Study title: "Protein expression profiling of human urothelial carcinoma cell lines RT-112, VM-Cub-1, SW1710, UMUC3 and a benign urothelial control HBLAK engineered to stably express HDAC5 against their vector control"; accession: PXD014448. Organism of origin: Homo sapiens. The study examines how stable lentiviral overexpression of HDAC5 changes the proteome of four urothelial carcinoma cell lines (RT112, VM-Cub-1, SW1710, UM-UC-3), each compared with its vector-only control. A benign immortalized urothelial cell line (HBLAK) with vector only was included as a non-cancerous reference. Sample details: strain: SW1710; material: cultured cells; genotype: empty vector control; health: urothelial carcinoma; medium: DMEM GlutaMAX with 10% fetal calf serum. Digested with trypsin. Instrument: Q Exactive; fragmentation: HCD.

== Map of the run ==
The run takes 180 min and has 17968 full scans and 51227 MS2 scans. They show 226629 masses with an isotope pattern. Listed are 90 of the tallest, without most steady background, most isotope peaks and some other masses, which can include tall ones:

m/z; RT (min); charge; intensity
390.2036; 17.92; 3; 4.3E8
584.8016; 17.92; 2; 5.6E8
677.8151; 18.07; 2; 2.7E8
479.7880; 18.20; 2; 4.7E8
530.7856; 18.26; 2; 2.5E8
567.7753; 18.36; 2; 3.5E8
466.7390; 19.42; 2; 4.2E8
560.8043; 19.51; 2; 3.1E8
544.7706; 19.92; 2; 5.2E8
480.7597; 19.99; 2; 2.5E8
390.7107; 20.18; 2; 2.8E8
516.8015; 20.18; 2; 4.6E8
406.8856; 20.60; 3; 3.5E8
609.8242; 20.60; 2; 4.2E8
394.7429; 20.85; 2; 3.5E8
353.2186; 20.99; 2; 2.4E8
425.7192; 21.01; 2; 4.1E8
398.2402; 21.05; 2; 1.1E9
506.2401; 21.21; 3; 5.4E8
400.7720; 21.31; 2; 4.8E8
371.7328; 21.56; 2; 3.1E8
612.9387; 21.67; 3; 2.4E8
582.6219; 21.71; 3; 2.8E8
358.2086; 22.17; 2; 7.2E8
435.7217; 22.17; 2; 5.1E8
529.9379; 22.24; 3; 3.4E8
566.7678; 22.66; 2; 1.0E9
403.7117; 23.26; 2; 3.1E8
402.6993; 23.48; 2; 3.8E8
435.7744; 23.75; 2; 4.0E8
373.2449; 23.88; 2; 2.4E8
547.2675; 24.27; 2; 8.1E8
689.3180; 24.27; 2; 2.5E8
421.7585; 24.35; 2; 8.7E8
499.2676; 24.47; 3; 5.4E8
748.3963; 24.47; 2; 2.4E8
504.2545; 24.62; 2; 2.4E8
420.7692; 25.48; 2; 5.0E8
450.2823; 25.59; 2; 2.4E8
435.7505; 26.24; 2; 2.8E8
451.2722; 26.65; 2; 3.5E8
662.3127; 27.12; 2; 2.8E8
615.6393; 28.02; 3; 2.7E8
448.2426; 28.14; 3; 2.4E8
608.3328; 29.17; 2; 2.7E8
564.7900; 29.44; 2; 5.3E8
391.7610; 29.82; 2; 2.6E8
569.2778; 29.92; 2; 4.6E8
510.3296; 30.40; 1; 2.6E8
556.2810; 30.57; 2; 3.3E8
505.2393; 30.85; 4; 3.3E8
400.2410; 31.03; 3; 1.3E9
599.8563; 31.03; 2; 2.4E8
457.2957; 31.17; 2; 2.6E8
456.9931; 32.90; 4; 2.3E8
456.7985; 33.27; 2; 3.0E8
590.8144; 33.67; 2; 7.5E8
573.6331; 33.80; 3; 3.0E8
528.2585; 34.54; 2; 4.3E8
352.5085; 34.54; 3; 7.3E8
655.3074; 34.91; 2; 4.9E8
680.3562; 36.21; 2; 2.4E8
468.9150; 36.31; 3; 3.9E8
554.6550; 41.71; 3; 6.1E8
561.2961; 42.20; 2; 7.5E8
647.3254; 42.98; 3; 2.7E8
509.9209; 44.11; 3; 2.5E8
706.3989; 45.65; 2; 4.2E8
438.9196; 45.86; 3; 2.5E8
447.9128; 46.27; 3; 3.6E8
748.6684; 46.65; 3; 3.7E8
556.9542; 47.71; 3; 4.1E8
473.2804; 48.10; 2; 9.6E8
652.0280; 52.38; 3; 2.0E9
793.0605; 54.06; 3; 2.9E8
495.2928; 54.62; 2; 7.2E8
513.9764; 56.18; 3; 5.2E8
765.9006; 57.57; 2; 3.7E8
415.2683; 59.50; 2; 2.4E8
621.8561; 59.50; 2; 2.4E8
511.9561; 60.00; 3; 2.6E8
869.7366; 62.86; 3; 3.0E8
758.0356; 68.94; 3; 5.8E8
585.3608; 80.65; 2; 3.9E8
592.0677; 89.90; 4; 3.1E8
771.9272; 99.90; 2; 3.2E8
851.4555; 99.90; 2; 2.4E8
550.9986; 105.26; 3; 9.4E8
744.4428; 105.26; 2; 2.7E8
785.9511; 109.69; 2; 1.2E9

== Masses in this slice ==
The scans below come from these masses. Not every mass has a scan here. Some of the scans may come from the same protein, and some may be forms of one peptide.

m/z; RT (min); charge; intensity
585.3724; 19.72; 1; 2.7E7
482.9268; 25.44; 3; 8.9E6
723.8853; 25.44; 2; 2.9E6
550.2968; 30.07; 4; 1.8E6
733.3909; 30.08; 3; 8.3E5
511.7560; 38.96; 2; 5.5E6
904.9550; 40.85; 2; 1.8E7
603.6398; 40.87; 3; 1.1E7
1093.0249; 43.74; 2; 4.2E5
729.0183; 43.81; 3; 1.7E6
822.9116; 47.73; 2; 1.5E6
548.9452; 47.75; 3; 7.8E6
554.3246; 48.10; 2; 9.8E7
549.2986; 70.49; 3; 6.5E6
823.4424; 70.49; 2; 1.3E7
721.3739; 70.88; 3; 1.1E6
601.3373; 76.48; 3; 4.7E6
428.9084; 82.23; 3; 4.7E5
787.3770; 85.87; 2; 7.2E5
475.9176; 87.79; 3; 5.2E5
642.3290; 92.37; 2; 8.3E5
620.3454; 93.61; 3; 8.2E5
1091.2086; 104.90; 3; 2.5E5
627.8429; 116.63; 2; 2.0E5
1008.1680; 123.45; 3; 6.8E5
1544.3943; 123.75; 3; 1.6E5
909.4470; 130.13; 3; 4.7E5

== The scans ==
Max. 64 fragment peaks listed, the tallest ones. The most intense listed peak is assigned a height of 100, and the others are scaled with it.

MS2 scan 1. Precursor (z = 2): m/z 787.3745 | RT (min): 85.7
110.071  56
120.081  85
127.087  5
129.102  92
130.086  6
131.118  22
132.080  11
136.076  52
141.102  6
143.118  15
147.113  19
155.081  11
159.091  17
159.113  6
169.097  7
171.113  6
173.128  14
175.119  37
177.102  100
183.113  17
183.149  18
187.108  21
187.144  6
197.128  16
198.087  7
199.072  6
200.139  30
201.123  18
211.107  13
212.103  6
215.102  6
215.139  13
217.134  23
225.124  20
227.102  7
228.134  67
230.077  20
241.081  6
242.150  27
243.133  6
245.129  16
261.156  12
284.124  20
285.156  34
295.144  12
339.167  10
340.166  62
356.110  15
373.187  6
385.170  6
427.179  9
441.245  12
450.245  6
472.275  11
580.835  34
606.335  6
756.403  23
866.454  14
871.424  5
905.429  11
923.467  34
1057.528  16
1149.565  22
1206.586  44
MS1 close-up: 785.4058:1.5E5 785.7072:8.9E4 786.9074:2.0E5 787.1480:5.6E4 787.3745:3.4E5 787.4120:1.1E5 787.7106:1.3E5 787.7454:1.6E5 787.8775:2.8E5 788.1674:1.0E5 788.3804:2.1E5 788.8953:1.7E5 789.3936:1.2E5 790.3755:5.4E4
Top candidate: [+57.0215]-FYGPEGPYGVFAGR
Conf.: likely
Matched peaks:
120.081	Imm-F
136.076	Imm-Y
175.119	y1
177.102	a1
284.124	int GPE
340.166	a2
450.245	y4
606.335	y6
866.454	y8
923.467	y9
1149.565	y11
1206.586	y12

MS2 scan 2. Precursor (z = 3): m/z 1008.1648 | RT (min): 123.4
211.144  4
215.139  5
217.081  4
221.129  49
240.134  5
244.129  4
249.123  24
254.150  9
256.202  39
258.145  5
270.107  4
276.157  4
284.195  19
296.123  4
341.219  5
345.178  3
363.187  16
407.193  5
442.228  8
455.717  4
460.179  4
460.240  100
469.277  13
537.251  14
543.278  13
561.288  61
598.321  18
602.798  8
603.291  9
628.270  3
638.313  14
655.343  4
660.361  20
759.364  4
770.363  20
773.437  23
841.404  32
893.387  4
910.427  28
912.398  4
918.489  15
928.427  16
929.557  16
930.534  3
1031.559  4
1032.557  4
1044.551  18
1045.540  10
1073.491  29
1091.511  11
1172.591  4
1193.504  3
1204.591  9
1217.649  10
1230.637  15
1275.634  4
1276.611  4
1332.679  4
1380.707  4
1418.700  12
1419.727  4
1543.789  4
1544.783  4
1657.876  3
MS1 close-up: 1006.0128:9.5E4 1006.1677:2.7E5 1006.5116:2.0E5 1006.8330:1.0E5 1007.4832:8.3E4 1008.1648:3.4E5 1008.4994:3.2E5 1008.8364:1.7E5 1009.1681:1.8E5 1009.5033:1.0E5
Top candidate: [+57.0215]-ILGQEGDASYLASEISTWDGVIVTPSEK
Conf.: likely
Matched peaks:
217.081	int SE
256.202	a2
258.145	y2-H2O
276.157	y2
284.195	b2
341.219	b3
345.178	y3-H2O
363.187	y3
442.228	y4-H2O
460.240	y4
469.277	b4
543.278	y5-H2O
561.288	y5
598.321	b5
638.313	b6-NH3
655.343	b6
660.361	y6
770.363	b7
773.437	y7
841.404	b8
910.427	b9-H2O
928.427	b9
1044.551	y10
1073.491	b10-H2O
1091.511	b10
1204.591	b11
1230.637	y11
1275.634	b12
1418.700	y13

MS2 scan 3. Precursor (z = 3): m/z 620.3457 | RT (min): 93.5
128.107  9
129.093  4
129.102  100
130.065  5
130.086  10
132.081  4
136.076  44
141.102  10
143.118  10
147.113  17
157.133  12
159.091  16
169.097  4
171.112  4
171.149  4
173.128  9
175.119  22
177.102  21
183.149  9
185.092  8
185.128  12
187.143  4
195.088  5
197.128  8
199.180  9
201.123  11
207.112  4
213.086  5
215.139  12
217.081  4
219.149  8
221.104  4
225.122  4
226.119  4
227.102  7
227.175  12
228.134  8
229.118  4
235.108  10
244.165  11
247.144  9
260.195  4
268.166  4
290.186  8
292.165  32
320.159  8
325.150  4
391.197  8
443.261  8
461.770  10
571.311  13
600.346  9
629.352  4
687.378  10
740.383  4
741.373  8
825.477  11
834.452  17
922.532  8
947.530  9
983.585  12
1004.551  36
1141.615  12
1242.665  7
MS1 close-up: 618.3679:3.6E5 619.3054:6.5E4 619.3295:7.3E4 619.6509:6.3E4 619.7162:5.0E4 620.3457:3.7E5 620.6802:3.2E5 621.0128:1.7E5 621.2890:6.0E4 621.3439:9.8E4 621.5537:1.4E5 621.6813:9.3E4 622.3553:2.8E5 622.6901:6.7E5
Top candidate: [+57.0215]-VYAILTHGIFSGPAISR
Conf.: likely
Matched peaks:
129.102	a1
136.076	Imm-Y
141.102	int PA-CO
143.118	int GI-CO
157.133	int AI-CO
169.097	int PA
171.112	int GI
173.128	int IS-CO
175.119	y1
185.128	int AI
187.143	int LT-CO
195.088	int HG
197.128	int LT-H2O
199.180	int IL-CO
201.123	int IS
207.112	int YA-CO
215.139	int LT
226.119	int GPA
227.175	int IL
235.108	int YA
292.165	a2
320.159	b2
391.197	b3
571.311	y11++
600.346	y6
687.378	y7
834.452	y8
947.530	y9
1004.551	y10
1141.615	y11
1242.665	y12

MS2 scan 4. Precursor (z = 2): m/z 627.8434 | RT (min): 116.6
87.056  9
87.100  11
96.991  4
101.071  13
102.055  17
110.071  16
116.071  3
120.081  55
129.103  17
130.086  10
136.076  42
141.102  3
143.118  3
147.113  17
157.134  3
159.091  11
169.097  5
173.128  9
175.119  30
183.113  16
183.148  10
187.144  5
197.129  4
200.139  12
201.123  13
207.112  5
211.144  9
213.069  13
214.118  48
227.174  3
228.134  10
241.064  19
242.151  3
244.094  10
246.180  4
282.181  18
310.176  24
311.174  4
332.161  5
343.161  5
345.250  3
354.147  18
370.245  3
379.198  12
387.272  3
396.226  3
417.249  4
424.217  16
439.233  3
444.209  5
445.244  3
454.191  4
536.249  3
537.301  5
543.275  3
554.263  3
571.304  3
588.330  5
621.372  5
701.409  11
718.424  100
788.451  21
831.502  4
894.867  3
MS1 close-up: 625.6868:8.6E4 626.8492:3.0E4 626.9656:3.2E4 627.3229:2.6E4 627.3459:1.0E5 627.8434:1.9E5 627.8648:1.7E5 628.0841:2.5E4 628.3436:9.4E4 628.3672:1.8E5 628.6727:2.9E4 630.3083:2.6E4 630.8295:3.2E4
Top candidate: C[+39.9949]PILSLQDVVK
Conf.: likely
Matched peaks:
101.071	Imm-Q
129.103	y1-H2O
130.086	y1-NH3
147.113	y1
213.069	a2
241.064	b2
246.180	y2
345.250	y3
354.147	b3
536.249	b5-H2O
554.263	b5
571.304	y5-NH3
588.330	y5
701.409	y6
788.451	y7

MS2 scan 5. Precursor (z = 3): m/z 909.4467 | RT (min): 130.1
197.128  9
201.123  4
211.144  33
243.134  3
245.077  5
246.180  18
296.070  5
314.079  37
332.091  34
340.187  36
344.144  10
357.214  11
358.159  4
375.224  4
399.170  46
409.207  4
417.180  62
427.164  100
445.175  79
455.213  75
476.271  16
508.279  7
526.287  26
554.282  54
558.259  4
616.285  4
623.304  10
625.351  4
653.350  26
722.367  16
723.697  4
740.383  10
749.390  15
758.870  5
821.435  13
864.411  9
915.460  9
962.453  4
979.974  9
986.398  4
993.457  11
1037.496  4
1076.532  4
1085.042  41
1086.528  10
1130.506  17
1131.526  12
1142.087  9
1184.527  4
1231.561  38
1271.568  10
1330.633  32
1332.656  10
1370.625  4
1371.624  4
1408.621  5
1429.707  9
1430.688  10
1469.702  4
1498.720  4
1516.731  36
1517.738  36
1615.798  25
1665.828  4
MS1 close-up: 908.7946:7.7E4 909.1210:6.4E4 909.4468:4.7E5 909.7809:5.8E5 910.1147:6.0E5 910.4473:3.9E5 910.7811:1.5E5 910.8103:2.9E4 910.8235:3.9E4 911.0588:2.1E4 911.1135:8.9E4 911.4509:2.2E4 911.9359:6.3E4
Top candidate: C[+39.9949]TSLLPLEDVVSVVTHEDC[+57.0215]ITEVK
Conf.: likely
Matched peaks:
201.123	int SL
211.144	int LP
243.134	int LE
245.077	int ED
246.180	y2
314.079	b3-H2O
332.091	b3
340.187	int PLE
344.144	int EDV
357.214	y3-H2O
358.159	int LED
375.224	y3
417.180	a4
427.164	b4-H2O
445.175	b4
455.213	int PLED
476.271	y4
554.282	int PLEDV
558.259	b5
616.285	y10++
653.350	int PLEDVV
749.390	y6
758.870	y13++
864.411	y7
915.460	y16++
979.974	y17++
993.457	y8
1076.532	y19-NH3++
1085.042	y19++
1130.506	y9
1231.561	y10
1330.633	y11
1429.707	y12
1498.720	y13-H2O
1516.731	y13
1517.738	y13 13C
1615.798	y14

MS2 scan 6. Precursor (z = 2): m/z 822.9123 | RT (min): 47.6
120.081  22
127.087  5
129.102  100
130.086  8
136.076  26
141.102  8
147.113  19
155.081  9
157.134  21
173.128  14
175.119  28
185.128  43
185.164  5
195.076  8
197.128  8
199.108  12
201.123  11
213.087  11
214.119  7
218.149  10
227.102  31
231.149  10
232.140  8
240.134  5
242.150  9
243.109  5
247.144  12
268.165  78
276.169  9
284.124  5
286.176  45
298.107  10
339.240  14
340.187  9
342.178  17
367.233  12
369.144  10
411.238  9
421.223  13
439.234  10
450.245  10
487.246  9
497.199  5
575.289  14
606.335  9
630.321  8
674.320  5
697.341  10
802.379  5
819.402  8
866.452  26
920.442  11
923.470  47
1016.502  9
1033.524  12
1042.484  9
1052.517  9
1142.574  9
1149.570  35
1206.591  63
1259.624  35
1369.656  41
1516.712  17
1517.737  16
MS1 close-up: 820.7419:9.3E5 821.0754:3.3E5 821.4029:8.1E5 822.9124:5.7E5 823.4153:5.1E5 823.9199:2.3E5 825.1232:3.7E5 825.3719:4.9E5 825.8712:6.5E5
Top candidate: KFYGPEGPYGVFAGR
Conf.: near certain
Matched peaks:
120.081	Imm-F
136.076	Imm-Y
175.119	y1
232.140	y2
276.169	b2
284.124	int GPE
411.238	a3
421.223	b3-H2O
439.234	b3
450.245	y4
575.289	y11++
606.335	y6
866.452	y8
923.470	y9
1052.517	y10
1149.570	y11
1206.591	y12
1369.656	y13
1516.712	y14

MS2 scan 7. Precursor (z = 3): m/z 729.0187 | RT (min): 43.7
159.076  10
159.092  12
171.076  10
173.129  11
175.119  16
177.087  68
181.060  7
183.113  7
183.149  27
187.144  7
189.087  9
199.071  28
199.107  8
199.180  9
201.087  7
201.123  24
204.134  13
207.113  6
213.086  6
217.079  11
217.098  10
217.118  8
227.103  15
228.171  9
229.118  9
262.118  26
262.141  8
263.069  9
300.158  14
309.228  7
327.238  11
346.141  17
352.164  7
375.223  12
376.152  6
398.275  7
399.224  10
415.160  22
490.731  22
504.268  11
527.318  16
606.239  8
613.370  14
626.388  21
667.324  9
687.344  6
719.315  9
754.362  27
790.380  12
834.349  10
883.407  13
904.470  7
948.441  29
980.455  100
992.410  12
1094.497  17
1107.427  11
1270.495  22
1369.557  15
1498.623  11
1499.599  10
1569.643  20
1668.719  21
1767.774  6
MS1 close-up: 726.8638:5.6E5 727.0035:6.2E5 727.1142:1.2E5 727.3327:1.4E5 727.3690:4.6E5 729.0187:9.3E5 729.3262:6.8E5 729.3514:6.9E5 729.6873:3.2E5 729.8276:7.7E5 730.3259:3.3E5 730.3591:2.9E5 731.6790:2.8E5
Top candidate: KVVAEVYDQERFDNSDLSA
Conf.: near certain
Matched peaks:
159.076	y2-H2O
177.087	y2
228.171	b2
309.228	b3-H2O
327.238	b3
398.275	b4
399.224	int VVAE
527.318	b5
626.388	b6
904.470	b8
948.441	b16++
Probably mixed in: ESFNPESYELDK, 2+, precursor 729.32. Ions: b2 217.079, y2 262.141, y3 375.223, y4 504.268, y5 667.324, y6 754.362, y7 883.407, y8 980.455, y9 1094.497

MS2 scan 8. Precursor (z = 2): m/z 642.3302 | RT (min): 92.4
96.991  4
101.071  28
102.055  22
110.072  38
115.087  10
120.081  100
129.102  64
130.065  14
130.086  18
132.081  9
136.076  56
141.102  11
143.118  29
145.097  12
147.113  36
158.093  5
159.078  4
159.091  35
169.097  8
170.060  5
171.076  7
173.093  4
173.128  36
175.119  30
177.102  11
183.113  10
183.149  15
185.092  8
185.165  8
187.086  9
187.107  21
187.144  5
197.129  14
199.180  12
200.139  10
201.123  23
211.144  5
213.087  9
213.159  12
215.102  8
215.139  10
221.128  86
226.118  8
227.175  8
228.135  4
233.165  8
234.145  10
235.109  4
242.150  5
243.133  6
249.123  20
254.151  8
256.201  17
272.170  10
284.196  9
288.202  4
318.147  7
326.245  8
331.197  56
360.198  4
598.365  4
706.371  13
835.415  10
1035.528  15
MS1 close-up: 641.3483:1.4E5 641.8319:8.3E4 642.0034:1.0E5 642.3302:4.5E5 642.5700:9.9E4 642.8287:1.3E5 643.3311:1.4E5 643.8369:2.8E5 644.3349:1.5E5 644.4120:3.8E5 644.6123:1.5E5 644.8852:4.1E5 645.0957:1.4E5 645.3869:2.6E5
Top candidate: TFSLEFLDPSK
Conf.: near certain
Matched peaks:
102.055	Imm-E
120.081	Imm-F
129.102	y1-H2O
130.086	y1-NH3
147.113	y1
221.128	a2
234.145	y2
249.123	b2
318.147	b3-H2O
331.197	y3
706.371	y6
835.415	y7
1035.528	y9

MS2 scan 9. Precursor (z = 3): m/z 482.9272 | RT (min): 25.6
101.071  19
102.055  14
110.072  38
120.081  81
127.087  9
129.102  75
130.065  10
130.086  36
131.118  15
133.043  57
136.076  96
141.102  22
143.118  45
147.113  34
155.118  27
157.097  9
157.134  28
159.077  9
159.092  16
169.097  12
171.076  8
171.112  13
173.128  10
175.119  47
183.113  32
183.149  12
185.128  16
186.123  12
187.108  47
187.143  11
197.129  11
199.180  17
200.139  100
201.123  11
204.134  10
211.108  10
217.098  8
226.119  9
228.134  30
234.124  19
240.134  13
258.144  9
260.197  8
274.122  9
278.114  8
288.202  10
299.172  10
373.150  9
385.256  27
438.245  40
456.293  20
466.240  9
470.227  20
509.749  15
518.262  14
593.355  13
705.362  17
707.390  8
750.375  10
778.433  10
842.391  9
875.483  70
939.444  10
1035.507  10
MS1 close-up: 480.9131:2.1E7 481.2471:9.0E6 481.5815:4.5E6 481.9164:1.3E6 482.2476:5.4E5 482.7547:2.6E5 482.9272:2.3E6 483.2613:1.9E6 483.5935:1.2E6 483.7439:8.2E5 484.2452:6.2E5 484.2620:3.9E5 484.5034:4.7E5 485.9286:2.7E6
Top candidate: NLALC[+57.0215]PANHAPLR
Conf.: near certain
Matched peaks:
110.072	Imm-H
133.043	Imm-C(cam)
175.119	y1
200.139	a2
211.108	b2-NH3
228.134	b2
288.202	y2
299.172	b3
385.256	y3
438.245	y8++
456.293	y4
509.749	y9-NH3++
518.262	y9++
593.355	y5
707.390	y6
778.433	y7
875.483	y8
1035.507	y9

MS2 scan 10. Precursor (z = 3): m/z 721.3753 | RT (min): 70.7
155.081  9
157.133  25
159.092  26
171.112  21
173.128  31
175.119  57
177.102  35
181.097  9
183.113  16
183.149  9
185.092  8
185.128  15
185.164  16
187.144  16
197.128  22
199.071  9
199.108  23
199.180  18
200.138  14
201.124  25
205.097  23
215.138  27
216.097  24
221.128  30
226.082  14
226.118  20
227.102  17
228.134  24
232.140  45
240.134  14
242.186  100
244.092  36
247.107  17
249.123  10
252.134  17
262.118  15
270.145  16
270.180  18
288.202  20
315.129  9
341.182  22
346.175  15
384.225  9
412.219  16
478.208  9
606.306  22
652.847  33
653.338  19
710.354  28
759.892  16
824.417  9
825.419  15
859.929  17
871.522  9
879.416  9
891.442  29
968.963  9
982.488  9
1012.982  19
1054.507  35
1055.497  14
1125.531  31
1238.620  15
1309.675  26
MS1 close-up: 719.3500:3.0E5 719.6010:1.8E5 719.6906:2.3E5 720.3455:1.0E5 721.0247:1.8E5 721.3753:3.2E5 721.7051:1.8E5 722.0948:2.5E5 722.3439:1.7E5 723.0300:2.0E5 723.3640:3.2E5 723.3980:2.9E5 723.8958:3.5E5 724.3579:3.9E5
Top candidate: [+57.0215]-VINEPTAAALAYGLDKSEDK
Conf.: likely
Matched peaks:
242.186	a2
252.134	int PTA-H2O
270.145	int PTA
270.180	b2
341.182	int PTAA
384.225	b3
412.219	int PTAAA
478.208	y4
606.306	y5
825.419	y16++
891.442	y8
1054.507	y9
1125.531	y10
1238.620	y11
1309.675	y12

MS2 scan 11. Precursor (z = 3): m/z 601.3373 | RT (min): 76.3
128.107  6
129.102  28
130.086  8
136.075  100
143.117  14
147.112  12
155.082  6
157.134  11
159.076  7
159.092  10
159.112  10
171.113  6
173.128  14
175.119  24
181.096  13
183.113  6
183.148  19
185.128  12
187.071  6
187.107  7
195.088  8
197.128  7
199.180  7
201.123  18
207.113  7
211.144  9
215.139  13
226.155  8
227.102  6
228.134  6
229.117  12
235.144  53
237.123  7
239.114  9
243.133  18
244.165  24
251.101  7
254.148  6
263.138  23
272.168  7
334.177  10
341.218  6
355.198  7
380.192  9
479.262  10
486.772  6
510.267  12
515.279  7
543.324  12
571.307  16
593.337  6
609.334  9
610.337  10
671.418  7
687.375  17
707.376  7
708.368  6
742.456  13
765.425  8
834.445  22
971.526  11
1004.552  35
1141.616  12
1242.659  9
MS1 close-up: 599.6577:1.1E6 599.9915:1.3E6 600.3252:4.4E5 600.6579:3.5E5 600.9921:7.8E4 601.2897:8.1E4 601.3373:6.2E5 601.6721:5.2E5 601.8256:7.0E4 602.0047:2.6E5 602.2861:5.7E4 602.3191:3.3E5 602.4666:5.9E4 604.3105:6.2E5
Top candidate: VYAILTHGIFSGPAISR
Conf.: near certain
Matched peaks:
136.075	Imm-Y
143.117	int GI-CO
155.082	int GP
157.134	int AI-CO
171.113	int GI
173.128	int IS-CO
175.119	y1
183.113	int IS-H2O
185.128	int AI
195.088	int HG
197.128	int LT-H2O
201.123	int IS
215.139	int LT
235.144	a2
239.114	int TH
263.138	b2
272.168	y5++
334.177	b3
543.324	y5
571.307	y11++
687.375	y7
834.445	y8
1004.552	y10
1141.616	y11
1242.659	y12

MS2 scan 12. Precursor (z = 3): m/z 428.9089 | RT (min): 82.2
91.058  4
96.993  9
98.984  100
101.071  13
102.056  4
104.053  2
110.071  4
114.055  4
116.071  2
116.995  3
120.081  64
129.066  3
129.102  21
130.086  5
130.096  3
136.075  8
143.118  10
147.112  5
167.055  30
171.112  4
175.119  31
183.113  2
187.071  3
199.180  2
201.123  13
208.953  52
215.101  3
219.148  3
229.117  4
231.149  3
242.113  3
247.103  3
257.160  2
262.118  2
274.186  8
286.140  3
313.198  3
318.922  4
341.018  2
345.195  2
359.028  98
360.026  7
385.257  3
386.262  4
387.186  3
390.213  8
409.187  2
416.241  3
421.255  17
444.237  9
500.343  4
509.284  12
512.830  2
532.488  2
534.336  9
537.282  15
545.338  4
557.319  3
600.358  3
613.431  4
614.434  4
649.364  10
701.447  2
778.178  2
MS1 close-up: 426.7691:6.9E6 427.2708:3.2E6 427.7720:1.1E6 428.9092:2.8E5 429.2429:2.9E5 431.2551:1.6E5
Top candidate: KGGFFVDLFVR
Conf.: near certain
Matched peaks:
120.081	Imm-F
175.119	y1
257.160	y2-NH3
262.118	int GGF
274.186	y2
390.213	b4
409.187	int GGFF
421.255	y3
509.284	a5
534.336	y4
537.282	b5
649.364	y5

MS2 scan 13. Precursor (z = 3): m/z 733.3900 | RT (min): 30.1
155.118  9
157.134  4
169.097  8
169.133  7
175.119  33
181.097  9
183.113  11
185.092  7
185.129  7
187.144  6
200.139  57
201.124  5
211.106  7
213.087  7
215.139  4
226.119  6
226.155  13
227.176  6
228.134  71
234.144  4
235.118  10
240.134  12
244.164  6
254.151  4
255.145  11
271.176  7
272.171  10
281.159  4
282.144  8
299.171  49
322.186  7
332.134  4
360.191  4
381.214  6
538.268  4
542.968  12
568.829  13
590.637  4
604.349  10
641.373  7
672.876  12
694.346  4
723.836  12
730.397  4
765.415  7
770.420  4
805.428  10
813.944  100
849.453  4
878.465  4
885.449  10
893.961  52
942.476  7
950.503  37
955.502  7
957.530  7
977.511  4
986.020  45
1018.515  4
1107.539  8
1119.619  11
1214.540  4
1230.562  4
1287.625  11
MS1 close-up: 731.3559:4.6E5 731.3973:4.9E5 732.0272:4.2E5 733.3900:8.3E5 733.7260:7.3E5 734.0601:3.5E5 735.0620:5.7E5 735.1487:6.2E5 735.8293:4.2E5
Against scan 9, this peptide measures about 751.39 Da heavier. Shared peaks include scan 9's b2, b3 and y1. Shifted by that mass, divided by the ion's charge: that scan's y8++ to 813.944 (y15++ here), y9++ to 893.961 (y16++ here).
Top candidate: NLALC[+57.0215]PANHAPLREQGAIPR
Conf.: near certain
Matched peaks:
157.134	int LA-CO
169.097	int PA
175.119	y1
185.129	int LA
200.139	a2
211.106	b2-NH3
228.134	b2
255.145	y2-NH3
271.176	a3
272.171	y2
281.159	b3-H2O
282.144	b3-NH3
299.171	b3
568.829	y10++
604.349	y11++
641.373	y6
672.876	y12++
765.415	y14++
770.420	y7
805.428	y15-NH3++
813.944	y15++
885.449	y16-NH3++
893.961	y16++
950.503	y17++
977.511	y18-NH3++
986.020	y18++
1119.619	y10-NH3

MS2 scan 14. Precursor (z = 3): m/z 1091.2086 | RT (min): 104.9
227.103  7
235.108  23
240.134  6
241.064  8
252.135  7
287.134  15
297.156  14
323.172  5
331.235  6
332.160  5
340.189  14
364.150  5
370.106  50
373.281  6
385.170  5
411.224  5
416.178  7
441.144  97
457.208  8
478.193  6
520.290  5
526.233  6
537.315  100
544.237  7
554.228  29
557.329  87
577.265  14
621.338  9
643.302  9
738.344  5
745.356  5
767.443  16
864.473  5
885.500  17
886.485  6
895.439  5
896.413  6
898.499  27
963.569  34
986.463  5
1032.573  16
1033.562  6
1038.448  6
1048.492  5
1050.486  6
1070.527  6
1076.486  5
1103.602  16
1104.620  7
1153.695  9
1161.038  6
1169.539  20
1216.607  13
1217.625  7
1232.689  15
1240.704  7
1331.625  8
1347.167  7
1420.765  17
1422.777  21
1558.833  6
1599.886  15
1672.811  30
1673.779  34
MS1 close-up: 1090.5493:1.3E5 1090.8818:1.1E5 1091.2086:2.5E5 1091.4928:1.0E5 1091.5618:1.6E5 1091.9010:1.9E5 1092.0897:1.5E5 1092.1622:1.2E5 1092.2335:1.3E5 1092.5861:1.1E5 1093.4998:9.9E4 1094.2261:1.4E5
Top candidate: SFENVSVESVDSSSEKGNFSPLELDNVLLK selected as M+2
Conf.: very likely
Matched peaks:
235.108	b2
364.150	b3
373.281	y3
478.193	b4
577.265	b5
745.356	b7-H2O
1153.695	y10
1240.704	y11
1347.167	y25++
1558.833	y14

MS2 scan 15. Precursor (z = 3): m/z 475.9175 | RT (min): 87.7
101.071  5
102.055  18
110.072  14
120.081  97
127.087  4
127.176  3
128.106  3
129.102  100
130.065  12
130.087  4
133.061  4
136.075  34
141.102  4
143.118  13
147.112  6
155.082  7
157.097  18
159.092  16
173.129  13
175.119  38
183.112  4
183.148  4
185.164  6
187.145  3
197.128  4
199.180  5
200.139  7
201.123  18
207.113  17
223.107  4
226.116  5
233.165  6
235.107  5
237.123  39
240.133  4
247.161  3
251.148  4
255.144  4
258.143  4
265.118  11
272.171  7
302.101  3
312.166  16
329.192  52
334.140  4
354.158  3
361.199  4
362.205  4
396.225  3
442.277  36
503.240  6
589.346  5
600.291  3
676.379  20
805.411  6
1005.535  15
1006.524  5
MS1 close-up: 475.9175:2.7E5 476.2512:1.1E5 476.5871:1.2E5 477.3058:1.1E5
Top candidate: GVTYSLESFLGPR
Conf.: near certain
Matched peaks:
102.055	Imm-E
120.081	Imm-F
127.087	int GP-CO
129.102	a2
136.075	Imm-Y
155.082	int GP
157.097	b2
173.129	int VT-CO
175.119	y1
183.112	int VT-H2O
201.123	int VT
207.113	int SF-CO
235.107	int SF
237.123	int TY-CO
240.133	b3-H2O
255.144	y2-NH3
258.143	b3
265.118	int TY
272.171	y2
312.166	y3-NH3
329.192	y3
442.277	y4
589.346	y5
676.379	y6
805.411	y7
1005.535	y9

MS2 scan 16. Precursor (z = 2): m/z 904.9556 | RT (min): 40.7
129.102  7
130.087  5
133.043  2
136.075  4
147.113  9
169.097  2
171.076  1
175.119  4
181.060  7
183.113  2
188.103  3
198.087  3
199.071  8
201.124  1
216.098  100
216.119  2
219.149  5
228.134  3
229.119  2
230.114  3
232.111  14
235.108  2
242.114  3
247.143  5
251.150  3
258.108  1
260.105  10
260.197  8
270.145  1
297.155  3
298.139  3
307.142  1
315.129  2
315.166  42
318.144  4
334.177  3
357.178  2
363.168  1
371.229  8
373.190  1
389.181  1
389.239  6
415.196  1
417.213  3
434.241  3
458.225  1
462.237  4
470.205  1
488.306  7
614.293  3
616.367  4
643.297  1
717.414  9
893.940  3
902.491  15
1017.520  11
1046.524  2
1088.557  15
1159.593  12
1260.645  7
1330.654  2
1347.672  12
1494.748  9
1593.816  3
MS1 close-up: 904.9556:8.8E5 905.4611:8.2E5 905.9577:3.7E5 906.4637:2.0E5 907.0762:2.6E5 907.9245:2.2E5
Top candidate: SQVFSTAADGQTQVEIK
Conf.: near certain
Matched peaks:
129.102	y1-H2O
130.087	y1-NH3
147.113	y1
188.103	a2
198.087	b2-H2O
199.071	b2-NH3
201.124	int VE-CO
216.098	b2
219.149	int VF-CO
228.134	int QV
229.119	int VE
230.114	int QT
235.108	int FS
247.143	int VF
258.108	int AAD
260.197	y2
297.155	b3-H2O
298.139	b3-NH3
315.129	int AADG
315.166	b3
334.177	int VFS
357.178	int QVE
371.229	y3-H2O
389.239	y3
415.196	int GQTQ
434.241	a4
458.225	int TQVE
462.237	b4
488.306	y4
616.367	y5
717.414	y6
902.491	y8
1017.520	y9
1088.557	y10
1159.593	y11
1260.645	y12
1330.654	y13-NH3
1347.672	y13
1494.748	y14
1593.816	y15

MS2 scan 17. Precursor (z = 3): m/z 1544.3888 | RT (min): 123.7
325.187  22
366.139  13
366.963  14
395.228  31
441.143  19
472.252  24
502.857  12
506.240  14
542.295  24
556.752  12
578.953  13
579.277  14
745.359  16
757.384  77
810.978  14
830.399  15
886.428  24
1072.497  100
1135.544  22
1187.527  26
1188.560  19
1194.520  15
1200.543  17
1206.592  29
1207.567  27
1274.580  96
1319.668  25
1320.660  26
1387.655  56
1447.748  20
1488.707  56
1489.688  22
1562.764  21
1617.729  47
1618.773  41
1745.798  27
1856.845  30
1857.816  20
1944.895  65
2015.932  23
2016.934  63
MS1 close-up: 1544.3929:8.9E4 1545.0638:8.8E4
Top candidate: GLATFC[+57.0215]LDKEALKDEYDDLSDLTAAQQETLSDWESQFTFK selected as M+2
Conf.: very likely
Matched peaks:
325.187	b4-H2O
395.228	y3
472.252	b5-H2O
542.295	y4
745.359	b7-H2O
757.384	y6
886.428	y7
1072.497	y8
1135.544	b10
1187.527	y9
1188.560	b11-H2O
1200.543	b21++
1206.592	b11
1207.567	y21-H2O++
1274.580	y10
1319.668	b12
1387.655	y11
1447.748	b13
1488.707	y12
1562.764	b14
1617.729	y13
1745.798	y14
1856.845	y15-NH3
1944.895	y16
2015.932	y17
2016.934	y17 13C

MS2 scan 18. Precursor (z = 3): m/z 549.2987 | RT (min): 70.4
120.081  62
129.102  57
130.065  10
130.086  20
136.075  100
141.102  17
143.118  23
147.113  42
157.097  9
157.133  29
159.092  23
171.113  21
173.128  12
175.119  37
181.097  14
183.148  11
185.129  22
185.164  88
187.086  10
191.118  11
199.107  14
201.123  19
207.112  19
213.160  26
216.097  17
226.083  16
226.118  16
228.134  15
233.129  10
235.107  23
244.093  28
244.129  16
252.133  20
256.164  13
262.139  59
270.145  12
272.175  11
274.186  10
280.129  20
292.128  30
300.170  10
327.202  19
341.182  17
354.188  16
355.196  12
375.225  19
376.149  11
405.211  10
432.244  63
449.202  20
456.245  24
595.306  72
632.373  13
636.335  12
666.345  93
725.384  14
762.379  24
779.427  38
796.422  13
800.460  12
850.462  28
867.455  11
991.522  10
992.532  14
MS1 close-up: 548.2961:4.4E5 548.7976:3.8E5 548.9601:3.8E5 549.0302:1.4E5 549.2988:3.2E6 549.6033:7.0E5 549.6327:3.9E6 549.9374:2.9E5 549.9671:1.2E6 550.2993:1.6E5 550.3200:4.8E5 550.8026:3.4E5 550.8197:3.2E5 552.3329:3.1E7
Top candidate: VINEPTAAALAYGLDK
Conf.: near certain
Matched peaks:
129.102	y1-H2O
130.086	y1-NH3
136.075	Imm-Y
143.118	int GL-CO
147.113	y1
157.133	int AL-CO
171.113	int GL
181.097	int PT-H2O
185.129	int AL
185.164	a2
199.107	int PT
207.112	int AY-CO
213.160	b2
216.097	int NE-CO
226.083	int NE-H2O
228.134	int IN
235.107	int AY
244.093	int NE
244.129	y2-H2O
252.133	int PTA-H2O
256.164	int AAL
262.139	y2
270.145	int PTA
292.128	int AYG
327.202	b3
341.182	int PTAA
375.225	y3
405.211	int LAYG
432.244	y4
449.202	int YGLD
456.245	b4
595.306	y5
636.335	b6-H2O
666.345	y6
725.384	b7
779.427	y7
796.422	b8
850.462	y8
867.455	b9
992.532	y10

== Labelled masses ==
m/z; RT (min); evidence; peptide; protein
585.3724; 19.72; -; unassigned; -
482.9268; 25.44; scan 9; NLALC[+57.0215]PANHAPLR; CTNNB1
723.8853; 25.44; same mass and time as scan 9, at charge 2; NLALC[+57.0215]PANHAPLR; CTNNB1
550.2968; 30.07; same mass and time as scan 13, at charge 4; NLALC[+57.0215]PANHAPLREQGAIPR; CTNNB1
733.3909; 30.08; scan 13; NLALC[+57.0215]PANHAPLREQGAIPR; CTNNB1
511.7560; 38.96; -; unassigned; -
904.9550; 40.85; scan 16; SQVFSTAADGQTQVEIK; HSPA9
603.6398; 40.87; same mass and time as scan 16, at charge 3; SQVFSTAADGQTQVEIK; HSPA9
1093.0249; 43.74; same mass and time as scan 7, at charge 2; KVVAEVYDQERFDNSDLSA; PUF60
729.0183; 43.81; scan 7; KVVAEVYDQERFDNSDLSA; PUF60
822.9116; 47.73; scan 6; KFYGPEGPYGVFAGR; PGRMC1
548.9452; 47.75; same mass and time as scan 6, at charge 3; KFYGPEGPYGVFAGR; PGRMC1
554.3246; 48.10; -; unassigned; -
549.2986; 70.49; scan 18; VINEPTAAALAYGLDK; HSPA9
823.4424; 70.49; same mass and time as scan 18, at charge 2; VINEPTAAALAYGLDK; HSPA9
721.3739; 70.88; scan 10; [+57.0215]-VINEPTAAALAYGLDKSEDK (uncertain); HSPA9, if the peptide is right
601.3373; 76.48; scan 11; VYAILTHGIFSGPAISR; PRPS2 (or a close relative)
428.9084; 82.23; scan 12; KGGFFVDLFVR; NAA20
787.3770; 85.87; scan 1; [+57.0215]-FYGPEGPYGVFAGR (uncertain); PGRMC1, if the peptide is right
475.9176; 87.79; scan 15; GVTYSLESFLGPR; PISD
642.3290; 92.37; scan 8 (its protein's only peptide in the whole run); TFSLEFLDPSK; PLA2G15 (rests on one peptide)
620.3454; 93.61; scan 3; [+57.0215]-VYAILTHGIFSGPAISR (uncertain); PRPS2 (or a close relative), if the peptide is right
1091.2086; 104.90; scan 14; SFENVSVESVDSSSEKGNFSPLELDNVLLK selected as M+2; ARHGAP29
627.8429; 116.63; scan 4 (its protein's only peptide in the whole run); C[+39.9949]PILSLQDVVK (uncertain); NOP14, if the peptide is right (rests on one peptide)
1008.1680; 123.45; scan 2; [+57.0215]-ILGQEGDASYLASEISTWDGVIVTPSEK (uncertain); ILF2, if the peptide is right
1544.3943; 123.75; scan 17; GLATFC[+57.0215]LDKEALKDEYDDLSDLTAAQQETLSDWESQFTFK selected as M+2; PGRMC1
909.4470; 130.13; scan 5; C[+39.9949]TSLLPLEDVVSVVTHEDC[+57.0215]ITEVK (uncertain); ITPR3, if the peptide is right

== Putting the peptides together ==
- Scans 6 and 17: 2 peptides of Membrane-associated progesterone receptor component 1 (PGRMC1, O00264). These scans cover residues 105-119 and 124-163 of its 195 residues. Scan 1 may belong here too.
- Scans 9 and 13: 2 peptides of Catenin beta-1 (CTNNB1, P35222). These scans cover residues 516-535 of its 781 residues.
- Scans 16 and 18: 2 peptides of Stress-70 protein, mitochondrial (HSPA9, P38646). These scans cover residues 219-234 and 469-485 of its 679 residues. Scan 10 may belong here too.